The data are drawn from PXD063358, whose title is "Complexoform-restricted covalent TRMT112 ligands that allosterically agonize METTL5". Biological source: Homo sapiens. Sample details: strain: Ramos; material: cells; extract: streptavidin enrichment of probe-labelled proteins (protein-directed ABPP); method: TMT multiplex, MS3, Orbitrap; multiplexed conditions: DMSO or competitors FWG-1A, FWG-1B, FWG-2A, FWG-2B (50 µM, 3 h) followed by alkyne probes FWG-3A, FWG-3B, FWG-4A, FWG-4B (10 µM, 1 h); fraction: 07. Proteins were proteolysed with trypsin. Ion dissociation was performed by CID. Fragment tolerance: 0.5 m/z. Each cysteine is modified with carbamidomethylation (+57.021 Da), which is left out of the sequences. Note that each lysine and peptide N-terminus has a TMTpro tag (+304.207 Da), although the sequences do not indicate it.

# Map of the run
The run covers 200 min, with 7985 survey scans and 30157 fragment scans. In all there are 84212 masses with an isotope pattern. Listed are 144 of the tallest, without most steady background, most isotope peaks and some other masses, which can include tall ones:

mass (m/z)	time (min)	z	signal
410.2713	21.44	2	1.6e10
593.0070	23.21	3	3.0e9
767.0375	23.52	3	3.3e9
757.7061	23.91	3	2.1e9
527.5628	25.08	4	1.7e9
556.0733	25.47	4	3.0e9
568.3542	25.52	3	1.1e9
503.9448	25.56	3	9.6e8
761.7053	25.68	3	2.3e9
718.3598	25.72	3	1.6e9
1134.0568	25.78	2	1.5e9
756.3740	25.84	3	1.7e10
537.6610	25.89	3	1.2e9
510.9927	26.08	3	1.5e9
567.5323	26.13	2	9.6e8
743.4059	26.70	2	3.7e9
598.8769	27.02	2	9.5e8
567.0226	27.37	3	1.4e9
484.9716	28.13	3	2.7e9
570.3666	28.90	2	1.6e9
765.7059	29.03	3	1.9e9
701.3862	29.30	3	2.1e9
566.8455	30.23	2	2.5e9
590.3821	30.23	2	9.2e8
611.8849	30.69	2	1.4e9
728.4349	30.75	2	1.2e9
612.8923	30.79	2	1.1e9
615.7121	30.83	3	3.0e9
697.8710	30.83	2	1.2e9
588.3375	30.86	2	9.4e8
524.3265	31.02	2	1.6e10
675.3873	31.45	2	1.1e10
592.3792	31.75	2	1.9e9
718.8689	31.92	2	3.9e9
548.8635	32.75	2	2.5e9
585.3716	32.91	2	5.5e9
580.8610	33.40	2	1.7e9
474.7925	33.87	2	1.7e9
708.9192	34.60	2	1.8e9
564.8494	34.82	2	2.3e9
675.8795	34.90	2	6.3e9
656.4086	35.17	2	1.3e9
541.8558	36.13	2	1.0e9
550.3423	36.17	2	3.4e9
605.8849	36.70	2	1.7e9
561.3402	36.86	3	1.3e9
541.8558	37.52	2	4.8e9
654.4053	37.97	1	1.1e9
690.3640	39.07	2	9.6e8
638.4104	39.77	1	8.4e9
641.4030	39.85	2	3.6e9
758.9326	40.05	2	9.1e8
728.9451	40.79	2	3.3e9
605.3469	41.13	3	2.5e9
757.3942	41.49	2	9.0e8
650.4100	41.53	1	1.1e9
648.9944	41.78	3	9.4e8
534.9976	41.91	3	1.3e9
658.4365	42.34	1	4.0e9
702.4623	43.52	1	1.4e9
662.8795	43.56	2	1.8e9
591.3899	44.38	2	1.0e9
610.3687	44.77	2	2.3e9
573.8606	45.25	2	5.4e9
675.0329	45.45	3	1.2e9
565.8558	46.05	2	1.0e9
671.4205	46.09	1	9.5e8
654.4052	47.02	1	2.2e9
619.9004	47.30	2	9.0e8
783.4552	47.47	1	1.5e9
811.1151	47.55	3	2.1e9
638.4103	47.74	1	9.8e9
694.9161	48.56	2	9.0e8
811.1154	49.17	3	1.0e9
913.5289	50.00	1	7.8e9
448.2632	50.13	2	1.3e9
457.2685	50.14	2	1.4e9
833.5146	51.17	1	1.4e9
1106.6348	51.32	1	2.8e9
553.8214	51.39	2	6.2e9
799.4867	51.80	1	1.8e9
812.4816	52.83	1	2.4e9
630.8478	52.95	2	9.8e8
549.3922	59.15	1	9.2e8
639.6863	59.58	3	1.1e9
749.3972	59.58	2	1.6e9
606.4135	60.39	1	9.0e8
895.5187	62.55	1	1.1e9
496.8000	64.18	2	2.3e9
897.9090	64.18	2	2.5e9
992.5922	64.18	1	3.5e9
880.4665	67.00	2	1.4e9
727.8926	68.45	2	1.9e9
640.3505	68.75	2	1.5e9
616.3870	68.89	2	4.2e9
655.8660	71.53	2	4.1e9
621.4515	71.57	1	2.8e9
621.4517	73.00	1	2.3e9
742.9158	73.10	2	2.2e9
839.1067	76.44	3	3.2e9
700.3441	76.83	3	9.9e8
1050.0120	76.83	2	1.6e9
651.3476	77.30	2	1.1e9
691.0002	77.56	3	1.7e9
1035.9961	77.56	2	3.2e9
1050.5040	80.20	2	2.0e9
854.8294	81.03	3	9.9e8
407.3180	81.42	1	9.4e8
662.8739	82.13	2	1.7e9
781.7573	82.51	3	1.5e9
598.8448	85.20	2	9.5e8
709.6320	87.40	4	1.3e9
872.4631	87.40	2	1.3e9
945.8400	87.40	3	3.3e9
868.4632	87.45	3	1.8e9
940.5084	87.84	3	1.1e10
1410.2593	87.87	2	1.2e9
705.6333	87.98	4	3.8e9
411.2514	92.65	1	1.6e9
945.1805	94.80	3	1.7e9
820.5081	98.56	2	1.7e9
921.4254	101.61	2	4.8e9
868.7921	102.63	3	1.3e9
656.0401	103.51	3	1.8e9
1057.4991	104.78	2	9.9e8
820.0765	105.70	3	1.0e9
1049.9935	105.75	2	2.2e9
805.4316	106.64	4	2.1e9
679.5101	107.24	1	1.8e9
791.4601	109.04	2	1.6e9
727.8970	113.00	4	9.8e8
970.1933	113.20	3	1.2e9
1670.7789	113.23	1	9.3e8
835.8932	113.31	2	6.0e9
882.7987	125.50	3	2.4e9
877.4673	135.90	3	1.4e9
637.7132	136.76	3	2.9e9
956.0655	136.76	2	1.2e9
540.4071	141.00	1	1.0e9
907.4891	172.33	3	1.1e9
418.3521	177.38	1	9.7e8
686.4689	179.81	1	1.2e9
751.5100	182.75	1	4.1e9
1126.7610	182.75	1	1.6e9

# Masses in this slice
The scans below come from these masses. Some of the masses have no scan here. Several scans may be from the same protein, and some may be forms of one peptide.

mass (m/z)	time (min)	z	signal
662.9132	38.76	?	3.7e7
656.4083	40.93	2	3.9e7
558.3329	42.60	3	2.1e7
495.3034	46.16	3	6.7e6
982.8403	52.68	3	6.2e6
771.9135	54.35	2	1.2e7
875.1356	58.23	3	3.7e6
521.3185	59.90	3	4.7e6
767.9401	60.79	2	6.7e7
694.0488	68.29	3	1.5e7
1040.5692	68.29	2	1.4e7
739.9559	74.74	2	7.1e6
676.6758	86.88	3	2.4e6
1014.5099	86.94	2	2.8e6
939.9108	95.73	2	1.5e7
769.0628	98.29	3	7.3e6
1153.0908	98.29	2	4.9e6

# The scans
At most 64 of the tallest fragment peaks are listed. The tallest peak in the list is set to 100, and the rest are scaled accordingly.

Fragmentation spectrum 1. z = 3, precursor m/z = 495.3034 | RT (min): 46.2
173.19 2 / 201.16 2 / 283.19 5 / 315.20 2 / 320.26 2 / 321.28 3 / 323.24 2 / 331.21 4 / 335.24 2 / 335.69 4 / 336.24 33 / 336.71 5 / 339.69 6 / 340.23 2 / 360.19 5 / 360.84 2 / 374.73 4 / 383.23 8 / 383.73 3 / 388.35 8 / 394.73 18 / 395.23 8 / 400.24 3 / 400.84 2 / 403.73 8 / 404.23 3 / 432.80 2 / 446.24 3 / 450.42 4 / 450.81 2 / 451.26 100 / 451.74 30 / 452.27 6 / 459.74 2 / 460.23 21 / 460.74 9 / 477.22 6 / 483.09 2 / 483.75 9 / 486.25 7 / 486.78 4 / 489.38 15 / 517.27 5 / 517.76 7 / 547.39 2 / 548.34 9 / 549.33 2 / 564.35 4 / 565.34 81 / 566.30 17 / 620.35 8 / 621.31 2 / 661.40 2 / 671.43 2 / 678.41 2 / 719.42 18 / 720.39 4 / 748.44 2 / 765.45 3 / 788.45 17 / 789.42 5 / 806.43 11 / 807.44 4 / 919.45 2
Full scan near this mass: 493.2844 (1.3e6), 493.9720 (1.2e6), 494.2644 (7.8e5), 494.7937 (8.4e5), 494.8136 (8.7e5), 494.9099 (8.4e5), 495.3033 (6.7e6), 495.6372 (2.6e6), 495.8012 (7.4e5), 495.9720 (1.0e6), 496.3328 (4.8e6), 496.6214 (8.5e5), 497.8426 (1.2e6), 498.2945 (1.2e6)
Putative IDs:
1. ESVVSINK (probable)
Identified fragments:
y2^2: 283.19
y3^2: 339.69
b4^2: 360.19
y4^2: 383.23
b5-18^2: 394.73
b5^2: 403.73
y5^2: 432.80
y1: 451.26
b6-18^2: 451.74
b6^2: 460.23
prec-18^3: 489.38
y2-17: 548.34
y2-17 13C: 549.33
y2: 565.34
y2 13C: 566.30
b3: 620.35
b3 13C: 621.31
y3: 678.41
b4: 719.42
b4 13C: 720.39
y4: 765.45
b5-18: 788.45
b5-18 13C: 789.42
b5: 806.43
b5 13C: 807.44

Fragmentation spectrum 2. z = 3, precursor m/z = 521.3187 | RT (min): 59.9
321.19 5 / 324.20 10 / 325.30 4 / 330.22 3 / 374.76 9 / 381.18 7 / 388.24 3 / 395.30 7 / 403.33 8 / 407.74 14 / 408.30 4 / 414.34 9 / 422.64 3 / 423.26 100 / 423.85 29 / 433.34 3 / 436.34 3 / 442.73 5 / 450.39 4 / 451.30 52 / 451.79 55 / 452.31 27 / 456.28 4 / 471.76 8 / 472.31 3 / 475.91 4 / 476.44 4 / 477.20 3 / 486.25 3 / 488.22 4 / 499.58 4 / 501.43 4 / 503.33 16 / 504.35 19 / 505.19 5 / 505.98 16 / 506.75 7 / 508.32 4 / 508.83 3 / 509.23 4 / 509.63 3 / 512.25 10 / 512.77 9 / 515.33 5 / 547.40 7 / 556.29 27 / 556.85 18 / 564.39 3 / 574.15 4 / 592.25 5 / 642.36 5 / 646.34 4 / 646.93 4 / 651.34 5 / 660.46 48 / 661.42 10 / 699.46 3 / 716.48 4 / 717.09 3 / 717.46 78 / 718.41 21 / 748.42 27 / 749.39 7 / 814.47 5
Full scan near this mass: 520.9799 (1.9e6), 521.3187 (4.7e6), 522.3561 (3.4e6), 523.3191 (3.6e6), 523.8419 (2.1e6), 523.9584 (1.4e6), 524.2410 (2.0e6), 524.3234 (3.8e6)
Putative IDs:
1. ELLGPPEAK (secure)
Protein: Kinesin-like protein KIF22 (KIF22, Q14807)
Identified fragments:
y4^2: 374.76
b5^2: 407.74
y5-18^2: 414.34
y5^2: 423.26
y1-18: 433.34
y1: 451.30
y6^2: 451.79
y2-18: 504.35
y2-18 13C: 505.19
y7^2: 508.32
b2: 547.40
b8^2: 556.29
y3: 651.34
b3: 660.46
b3 13C: 661.42
b4: 717.46
b4 13C: 718.41
y4: 748.42
y4 13C: 749.39
b5: 814.47

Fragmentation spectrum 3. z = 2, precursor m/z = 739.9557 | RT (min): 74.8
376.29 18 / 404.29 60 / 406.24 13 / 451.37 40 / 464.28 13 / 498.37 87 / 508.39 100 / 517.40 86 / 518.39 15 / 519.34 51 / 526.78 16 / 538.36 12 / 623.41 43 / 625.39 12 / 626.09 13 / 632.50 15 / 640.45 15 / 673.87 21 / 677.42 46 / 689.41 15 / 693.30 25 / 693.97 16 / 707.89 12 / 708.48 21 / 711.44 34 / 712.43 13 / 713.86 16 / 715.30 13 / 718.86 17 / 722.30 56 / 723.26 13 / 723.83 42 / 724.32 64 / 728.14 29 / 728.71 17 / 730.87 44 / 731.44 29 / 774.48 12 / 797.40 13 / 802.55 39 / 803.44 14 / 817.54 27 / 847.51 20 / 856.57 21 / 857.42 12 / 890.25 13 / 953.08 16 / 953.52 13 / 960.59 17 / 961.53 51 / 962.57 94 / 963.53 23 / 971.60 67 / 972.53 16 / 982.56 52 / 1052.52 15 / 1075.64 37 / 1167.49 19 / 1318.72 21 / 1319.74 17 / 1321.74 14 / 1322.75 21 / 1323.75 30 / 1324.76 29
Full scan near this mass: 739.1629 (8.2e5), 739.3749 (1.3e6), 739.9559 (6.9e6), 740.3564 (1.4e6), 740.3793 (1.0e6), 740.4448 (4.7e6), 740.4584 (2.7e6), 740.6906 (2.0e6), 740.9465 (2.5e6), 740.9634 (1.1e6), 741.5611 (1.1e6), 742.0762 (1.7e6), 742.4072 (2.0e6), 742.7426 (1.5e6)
Putative IDs:
1. VDLGLPEK (secure)
Protein: Lysine-rich nucleolar protein 1 (KNOP1, Q1ED39)
Identified fragments:
a1: 376.29
b1: 404.29
y1: 451.37
b2: 519.34
y7^2: 538.36
b3: 632.50
y3: 677.42
b4: 689.41
prec-18^2: 730.87
a5: 774.48
b5: 802.55
b5 13C: 803.44
y5: 847.51
y6: 960.59
y7: 1075.64

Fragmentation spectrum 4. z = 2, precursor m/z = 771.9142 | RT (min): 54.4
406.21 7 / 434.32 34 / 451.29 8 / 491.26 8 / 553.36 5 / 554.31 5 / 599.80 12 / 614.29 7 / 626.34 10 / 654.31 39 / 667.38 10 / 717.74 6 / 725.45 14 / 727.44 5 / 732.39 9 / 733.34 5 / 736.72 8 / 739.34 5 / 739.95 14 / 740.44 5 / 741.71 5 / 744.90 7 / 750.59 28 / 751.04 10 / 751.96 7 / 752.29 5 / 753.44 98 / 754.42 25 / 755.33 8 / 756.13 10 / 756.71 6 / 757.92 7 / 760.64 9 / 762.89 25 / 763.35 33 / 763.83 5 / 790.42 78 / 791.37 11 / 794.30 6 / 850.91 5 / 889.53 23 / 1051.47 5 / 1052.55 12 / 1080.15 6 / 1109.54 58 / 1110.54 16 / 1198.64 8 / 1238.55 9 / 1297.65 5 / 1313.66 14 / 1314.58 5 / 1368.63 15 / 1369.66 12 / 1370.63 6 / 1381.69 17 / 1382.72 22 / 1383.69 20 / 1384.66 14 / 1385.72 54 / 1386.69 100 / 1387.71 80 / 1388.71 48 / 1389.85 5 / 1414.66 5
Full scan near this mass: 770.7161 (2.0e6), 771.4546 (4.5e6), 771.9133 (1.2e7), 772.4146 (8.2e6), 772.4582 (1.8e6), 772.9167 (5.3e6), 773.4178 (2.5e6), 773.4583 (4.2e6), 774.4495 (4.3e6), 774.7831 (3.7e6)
Putative IDs:
1. EGYVPSNFVAR (secure)
Protein: Tyrosine-protein kinase Blk (BLK, P51451)
Identified fragments:
a1: 406.21
b1: 434.32
b2: 491.26
a3: 626.34
b3: 654.31
a4: 725.45
b4: 753.44
b4 13C: 754.42
prec-18^2: 762.89
y7: 790.42
y7 13C: 791.37
y8: 889.53
b7: 1051.47
y9: 1052.55
y10: 1109.54
y10 13C: 1110.54
b8: 1198.64
b9: 1297.65
b10: 1368.63
b10 13C: 1369.66

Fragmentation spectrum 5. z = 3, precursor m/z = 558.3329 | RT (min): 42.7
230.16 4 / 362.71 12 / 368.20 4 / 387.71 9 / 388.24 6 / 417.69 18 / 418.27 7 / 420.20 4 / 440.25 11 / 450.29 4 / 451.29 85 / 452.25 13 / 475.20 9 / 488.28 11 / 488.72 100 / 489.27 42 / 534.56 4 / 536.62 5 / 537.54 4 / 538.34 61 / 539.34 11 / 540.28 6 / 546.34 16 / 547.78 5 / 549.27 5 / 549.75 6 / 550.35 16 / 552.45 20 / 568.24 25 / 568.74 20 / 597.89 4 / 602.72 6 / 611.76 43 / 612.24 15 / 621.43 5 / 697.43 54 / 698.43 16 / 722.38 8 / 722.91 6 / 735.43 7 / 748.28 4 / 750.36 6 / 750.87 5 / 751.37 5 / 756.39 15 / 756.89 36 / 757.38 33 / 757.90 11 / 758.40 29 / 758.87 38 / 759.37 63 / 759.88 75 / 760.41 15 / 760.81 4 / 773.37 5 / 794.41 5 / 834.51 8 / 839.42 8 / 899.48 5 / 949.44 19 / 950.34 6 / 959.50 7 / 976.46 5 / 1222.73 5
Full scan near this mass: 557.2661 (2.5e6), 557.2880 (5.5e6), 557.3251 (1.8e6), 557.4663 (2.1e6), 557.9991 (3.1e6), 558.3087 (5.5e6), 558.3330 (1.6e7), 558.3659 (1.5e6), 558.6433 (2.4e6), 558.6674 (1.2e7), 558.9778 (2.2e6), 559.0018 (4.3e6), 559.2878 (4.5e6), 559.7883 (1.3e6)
Putative IDs:
1. LRAESDFVK (secure)
Protein: Ribosomal RNA processing protein 1 homolog B (RRP1B, Q14684)
Identified fragments:
b4^2: 387.71
b1: 418.27
y5^2: 450.29
y1: 451.29
y1 13C: 452.25
b6^2: 488.72
a2: 546.34
y2 or y7^2: 550.35
prec-18^3: 552.45
b8^2: 611.76
y3: 697.43
y3 13C: 698.43
b4-18: 756.39
y4-18: 794.41
y5: 899.48
b6-17: 959.50
b6: 976.46
b8: 1222.73

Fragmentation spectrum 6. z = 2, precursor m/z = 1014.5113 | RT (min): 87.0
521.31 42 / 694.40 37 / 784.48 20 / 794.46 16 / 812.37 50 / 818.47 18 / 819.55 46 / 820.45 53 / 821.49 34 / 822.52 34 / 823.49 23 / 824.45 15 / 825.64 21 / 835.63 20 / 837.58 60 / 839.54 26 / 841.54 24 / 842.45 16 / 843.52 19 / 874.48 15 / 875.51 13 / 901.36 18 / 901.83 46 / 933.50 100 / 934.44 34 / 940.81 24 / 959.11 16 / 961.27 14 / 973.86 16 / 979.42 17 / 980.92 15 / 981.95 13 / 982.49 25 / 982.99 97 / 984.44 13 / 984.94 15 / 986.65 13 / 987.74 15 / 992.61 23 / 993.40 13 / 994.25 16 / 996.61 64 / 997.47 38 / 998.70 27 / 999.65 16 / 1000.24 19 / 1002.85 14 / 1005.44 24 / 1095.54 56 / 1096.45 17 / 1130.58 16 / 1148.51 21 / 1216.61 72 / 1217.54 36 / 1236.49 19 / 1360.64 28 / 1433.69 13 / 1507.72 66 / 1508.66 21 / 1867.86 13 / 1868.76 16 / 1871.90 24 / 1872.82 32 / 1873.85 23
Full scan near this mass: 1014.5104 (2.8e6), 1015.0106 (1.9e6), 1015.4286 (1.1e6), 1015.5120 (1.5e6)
Putative IDs:
1. TDFGSPGEPQIIFCR (probable)
Protein: Receptor-type tyrosine-protein phosphatase C (PTPRC, P08575)
Identified fragments:
b2: 521.31
a5: 784.48
b5-18: 794.46
b5: 812.37
y6-18: 818.47
y7: 933.50
y7 13C: 934.44
prec-18^2: 1005.44
b8: 1095.54
b8 13C: 1096.45
y10: 1216.61
y10 13C: 1217.54
y12: 1360.64
b11: 1433.69
y13: 1507.72
y13 13C: 1508.66

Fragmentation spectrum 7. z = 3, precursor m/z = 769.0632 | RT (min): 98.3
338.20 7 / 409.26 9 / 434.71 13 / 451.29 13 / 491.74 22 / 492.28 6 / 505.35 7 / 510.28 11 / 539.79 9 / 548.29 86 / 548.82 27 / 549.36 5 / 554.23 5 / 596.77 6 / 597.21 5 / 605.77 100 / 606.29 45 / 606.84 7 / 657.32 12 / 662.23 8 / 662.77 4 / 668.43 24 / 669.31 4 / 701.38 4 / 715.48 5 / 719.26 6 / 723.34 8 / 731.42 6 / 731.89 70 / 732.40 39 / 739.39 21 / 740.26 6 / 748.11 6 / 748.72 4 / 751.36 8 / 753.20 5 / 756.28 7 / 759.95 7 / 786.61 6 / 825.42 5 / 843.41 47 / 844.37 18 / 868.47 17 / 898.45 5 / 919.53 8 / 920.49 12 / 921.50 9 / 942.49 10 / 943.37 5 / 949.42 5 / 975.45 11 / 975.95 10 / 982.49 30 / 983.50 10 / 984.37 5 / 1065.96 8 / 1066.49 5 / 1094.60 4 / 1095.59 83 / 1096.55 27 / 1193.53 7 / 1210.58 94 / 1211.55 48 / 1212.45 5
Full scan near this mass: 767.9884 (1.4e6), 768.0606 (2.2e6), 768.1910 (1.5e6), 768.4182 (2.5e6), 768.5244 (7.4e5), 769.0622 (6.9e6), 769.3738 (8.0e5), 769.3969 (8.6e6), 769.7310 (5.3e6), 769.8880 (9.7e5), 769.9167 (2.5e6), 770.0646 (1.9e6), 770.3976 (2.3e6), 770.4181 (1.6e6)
Putative IDs:
1. SLYAENLPGNVGEFTAYR (secure)
Protein: Leukocyte receptor cluster member 8 (LENG8, Q96PV6)
Identified fragments:
y2: 338.20
y3: 409.26
b5^2: 434.71
b6^2: 491.74
y4-18: 492.28
b2: 505.35
y4: 510.28
b7^2 or y10-18^2: 548.29
y11^2: 605.77
y5: 657.32
y12^2: 662.23
b3: 668.43
b3 13C: 669.31
y13^2: 719.26
b11-18^2 or b11-17^2: 723.34
b11^2: 731.89
b4: 739.39
b4 13C: 740.26
b12-18^2: 751.36
y7: 843.41
y7 13C: 844.37
b5: 868.47
b14^2: 898.45
y8: 942.49
y8 13C: 943.37
b16-18^2: 975.45
b6: 982.49
b6 13C: 983.50
b17^2: 1065.96
b7: 1095.59
b7 13C: 1096.55
y11-17: 1193.53
y11: 1210.58
y11 13C: 1211.55

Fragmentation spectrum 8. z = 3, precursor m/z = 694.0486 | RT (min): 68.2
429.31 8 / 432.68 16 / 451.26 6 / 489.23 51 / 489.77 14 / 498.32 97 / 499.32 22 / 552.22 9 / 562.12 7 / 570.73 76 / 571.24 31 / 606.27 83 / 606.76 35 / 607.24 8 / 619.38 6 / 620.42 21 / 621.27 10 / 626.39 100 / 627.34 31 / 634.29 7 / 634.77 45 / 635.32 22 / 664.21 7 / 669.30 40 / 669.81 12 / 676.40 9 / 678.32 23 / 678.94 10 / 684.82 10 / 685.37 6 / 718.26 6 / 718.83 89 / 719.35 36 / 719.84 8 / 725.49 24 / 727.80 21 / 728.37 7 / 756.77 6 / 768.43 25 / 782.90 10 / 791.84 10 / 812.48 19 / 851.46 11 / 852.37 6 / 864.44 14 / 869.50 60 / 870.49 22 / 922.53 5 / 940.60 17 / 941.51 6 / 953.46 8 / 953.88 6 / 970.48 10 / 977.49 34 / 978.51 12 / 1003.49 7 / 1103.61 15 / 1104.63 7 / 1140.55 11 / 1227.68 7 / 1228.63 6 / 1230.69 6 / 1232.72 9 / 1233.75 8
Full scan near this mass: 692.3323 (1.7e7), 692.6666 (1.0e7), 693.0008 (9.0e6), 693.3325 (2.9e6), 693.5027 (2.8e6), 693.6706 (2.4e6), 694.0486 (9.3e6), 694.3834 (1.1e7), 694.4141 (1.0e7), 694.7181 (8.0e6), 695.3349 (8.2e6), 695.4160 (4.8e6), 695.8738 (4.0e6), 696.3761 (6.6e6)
Putative IDs:
1. STQQDIYAGSVQPILR (secure)
Protein: Kinesin-like protein KIF22 (KIF22, Q14807)
Identified fragments:
y4: 498.32
y4 13C: 499.32
y10^2: 552.22
b8^2: 606.27
y5: 626.39
y5 13C: 627.34
b9^2: 634.77
b10-18^2: 669.30
b10^2: 678.32
b11-18^2: 718.83
y6: 725.49
b11^2: 727.80
b12-18^2: 782.90
b12^2: 791.84
y7: 812.48
y8-18: 851.46
y8-18 13C: 852.37
b5: 864.44
y8: 869.50
y8 13C: 870.49
y9-18: 922.53
y9: 940.60
y9 13C: 941.51
b15^2: 953.46
b6: 977.49
b6 13C: 978.51
y10: 1103.61
y10 13C: 1104.63
b7: 1140.55

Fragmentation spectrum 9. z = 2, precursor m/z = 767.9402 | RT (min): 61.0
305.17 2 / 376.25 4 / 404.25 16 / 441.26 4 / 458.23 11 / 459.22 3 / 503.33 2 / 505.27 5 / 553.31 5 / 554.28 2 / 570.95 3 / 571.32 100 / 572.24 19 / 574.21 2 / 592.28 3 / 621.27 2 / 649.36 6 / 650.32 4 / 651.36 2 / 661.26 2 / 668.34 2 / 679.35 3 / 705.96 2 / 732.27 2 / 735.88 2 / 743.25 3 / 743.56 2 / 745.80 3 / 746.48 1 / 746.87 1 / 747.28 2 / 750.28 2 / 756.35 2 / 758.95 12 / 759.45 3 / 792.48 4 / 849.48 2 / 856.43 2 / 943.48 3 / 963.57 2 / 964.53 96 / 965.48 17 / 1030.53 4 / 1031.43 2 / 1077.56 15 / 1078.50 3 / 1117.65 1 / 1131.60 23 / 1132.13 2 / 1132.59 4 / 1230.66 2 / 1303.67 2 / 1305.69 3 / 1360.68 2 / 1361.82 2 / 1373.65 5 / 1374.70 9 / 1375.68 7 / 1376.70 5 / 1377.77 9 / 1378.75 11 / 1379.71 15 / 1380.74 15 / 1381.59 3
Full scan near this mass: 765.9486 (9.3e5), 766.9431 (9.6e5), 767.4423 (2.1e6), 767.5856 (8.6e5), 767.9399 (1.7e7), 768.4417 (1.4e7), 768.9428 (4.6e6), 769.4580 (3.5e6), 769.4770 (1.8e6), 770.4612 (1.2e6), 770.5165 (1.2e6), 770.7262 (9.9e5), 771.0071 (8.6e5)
Putative IDs:
1. VTSSLGDIPVSR (secure)
Protein: ADP-ribosylation factor-binding protein GGA2 (GGA2, Q9UJY4)
Identified fragments:
a1: 376.25
b1: 404.25
y4-17: 441.26
y4: 458.23
y4 13C: 459.22
b2: 505.27
y5-18: 553.31
y5: 571.32
y5 13C: 572.24
b3: 592.28
y6-18: 668.34
b4: 679.35
y7: 743.25
prec-18^2: 758.95
b5: 792.48
b6: 849.48
y8: 856.43
y9: 943.48
b7: 964.53
b7 13C: 965.48
y10: 1030.53
y10 13C: 1031.43
b8: 1077.56
b8 13C: 1078.50
y11: 1131.60

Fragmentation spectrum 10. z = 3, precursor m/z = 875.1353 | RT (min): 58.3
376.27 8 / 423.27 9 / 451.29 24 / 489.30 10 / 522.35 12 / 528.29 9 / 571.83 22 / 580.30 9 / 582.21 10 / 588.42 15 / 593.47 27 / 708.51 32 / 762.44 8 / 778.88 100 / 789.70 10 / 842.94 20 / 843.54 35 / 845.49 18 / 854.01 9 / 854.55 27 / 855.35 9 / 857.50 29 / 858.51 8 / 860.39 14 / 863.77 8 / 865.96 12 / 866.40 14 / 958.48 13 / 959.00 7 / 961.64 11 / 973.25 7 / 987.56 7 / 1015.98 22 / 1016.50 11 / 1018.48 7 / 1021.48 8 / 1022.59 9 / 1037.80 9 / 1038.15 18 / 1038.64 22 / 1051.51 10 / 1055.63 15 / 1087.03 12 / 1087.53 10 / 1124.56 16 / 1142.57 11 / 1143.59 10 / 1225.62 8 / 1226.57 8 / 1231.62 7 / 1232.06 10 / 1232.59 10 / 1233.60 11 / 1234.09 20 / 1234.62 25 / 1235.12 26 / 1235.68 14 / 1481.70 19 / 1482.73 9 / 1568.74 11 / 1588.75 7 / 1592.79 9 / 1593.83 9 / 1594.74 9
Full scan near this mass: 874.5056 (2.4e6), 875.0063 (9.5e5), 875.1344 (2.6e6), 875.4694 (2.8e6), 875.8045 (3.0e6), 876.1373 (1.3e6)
Putative IDs:
1. ALVNTTGYQNDSPLHDAAK (secure)
Protein: BRCA1-associated RING domain protein 1 (BARD1, Q99728)
Identified fragments:
b1: 376.27
y5^2: 423.27
y1: 451.29
b2: 489.30
y2: 522.35
y7^2: 528.29
y8^2: 571.83
b3: 588.42
y3: 593.47
y4: 708.51
y5: 845.49
y13^2: 860.39
y6 or b15^2: 958.48
y15^2 or b7: 961.64
b16^2: 1015.98
y16^2: 1018.48
y7-17: 1038.64
b17^2: 1051.51
y7: 1055.63
b18^2: 1087.03
b8 or y18^2: 1124.56
y8: 1142.57
b11: 1481.70
b11 13C: 1482.73
b12: 1568.74

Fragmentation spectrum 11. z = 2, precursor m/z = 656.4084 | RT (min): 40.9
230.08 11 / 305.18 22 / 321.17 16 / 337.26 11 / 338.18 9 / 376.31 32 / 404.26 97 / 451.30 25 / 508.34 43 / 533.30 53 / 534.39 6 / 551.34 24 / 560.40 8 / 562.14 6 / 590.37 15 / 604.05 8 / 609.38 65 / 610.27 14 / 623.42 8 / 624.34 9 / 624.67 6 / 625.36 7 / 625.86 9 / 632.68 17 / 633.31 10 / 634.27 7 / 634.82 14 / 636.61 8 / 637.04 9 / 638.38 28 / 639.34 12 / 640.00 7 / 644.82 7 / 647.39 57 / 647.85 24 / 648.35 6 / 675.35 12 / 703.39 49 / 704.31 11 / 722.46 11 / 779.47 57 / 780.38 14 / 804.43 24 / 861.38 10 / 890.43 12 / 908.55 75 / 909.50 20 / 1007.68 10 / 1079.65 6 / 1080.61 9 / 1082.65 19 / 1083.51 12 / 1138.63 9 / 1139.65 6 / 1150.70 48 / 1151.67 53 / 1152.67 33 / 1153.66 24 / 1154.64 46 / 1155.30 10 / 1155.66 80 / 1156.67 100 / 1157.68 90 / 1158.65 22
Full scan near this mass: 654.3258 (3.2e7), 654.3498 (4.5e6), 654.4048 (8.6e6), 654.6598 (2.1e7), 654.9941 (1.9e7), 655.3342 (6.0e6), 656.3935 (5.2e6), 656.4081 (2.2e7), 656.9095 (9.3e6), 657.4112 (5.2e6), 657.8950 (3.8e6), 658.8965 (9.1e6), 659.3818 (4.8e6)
Putative IDs:
1. VEGITGK (secure)
Protein: Kinesin-like protein KIF22 (KIF22, Q14807)
Identified fragments:
a1: 376.31
b1: 404.26
y1: 451.30
y2: 508.34
b2: 533.30
b2 13C: 534.39
b3: 590.37
y3: 609.38
y3 13C: 610.27
prec-18^2: 647.39
b4: 703.39
b4 13C: 704.31
y4: 722.46
y5: 779.47
y5 13C: 780.38
b5: 804.43
b6: 861.38
y6: 908.55
y6 13C: 909.50

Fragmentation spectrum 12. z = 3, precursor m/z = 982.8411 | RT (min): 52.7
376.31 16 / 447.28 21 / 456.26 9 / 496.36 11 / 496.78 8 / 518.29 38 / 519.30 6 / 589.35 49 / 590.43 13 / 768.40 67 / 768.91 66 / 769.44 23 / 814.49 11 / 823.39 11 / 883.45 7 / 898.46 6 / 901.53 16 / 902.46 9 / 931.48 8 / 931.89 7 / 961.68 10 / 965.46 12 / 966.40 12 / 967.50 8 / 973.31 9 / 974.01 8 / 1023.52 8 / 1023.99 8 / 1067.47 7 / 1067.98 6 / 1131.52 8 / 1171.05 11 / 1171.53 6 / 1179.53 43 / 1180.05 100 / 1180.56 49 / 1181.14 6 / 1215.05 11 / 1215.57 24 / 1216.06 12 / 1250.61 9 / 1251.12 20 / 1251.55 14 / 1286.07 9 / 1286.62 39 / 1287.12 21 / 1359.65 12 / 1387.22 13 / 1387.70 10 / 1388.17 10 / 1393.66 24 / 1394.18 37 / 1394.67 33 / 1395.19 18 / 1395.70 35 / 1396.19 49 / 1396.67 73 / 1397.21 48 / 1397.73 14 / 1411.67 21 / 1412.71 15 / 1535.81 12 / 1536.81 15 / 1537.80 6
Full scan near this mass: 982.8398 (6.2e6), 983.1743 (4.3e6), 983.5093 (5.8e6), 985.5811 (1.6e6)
Putative IDs:
1. AAAAPGASPSPGGDAAWSEAGPGPRPLAR (probable)
Protein: DNA mismatch repair protein Msh6 (MSH6, P52701)
Identified fragments:
b1: 376.31
b2: 447.28
y4: 456.26
y10^2: 496.36
b3: 518.29
b3 13C: 519.30
b4: 589.35
b4 13C: 590.43
y15^2: 768.40
b7: 814.49
b8: 901.53
b8 13C: 902.46
y19^2: 931.48
y21^2: 1023.52
y24^2: 1131.52
y25-17^2 or y25-18^2: 1171.05
y25^2: 1180.05
y26^2: 1215.57
y27^2: 1251.12
y28^2: 1286.62
y13 or b14-18: 1393.66
b14: 1411.67
b14 13C: 1412.71
y15: 1535.81

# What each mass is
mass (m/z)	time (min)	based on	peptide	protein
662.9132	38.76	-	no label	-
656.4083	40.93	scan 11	VEGITGK	KIF22
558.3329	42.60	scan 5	LRAESDFVK	RRP1B
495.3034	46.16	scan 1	ESVVSINK	-
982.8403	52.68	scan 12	AAAAPGASPSPGGDAAWSEAGPGPRPLAR	MSH6
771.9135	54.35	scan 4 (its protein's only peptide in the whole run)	EGYVPSNFVAR	BLK (rests on one peptide)
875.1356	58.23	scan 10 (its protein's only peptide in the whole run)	ALVNTTGYQNDSPLHDAAK	BARD1 (rests on one peptide)
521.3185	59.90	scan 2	ELLGPPEAK	KIF22
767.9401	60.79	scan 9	VTSSLGDIPVSR	GGA2
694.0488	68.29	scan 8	STQQDIYAGSVQPILR	KIF22
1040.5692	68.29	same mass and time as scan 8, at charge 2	STQQDIYAGSVQPILR	KIF22
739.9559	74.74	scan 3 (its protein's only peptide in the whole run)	VDLGLPEK	KNOP1 (rests on one peptide)
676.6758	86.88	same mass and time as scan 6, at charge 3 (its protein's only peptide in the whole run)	TDFGSPGEPQIIFCR	PTPRC (rests on one peptide)
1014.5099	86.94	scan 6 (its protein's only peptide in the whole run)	TDFGSPGEPQIIFCR	PTPRC (rests on one peptide)
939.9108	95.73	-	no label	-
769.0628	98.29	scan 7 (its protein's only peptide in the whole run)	SLYAENLPGNVGEFTAYR	LENG8 (rests on one peptide)
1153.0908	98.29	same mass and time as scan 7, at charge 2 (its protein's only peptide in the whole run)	SLYAENLPGNVGEFTAYR	LENG8 (rests on one peptide)

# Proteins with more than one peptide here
- Scans 2, 8 and 11: 3 peptides of Kinesin-like protein KIF22 (KIF22, Q14807). These scans cover residues 98-113, 392-400 and 637-643 of its 665 residues.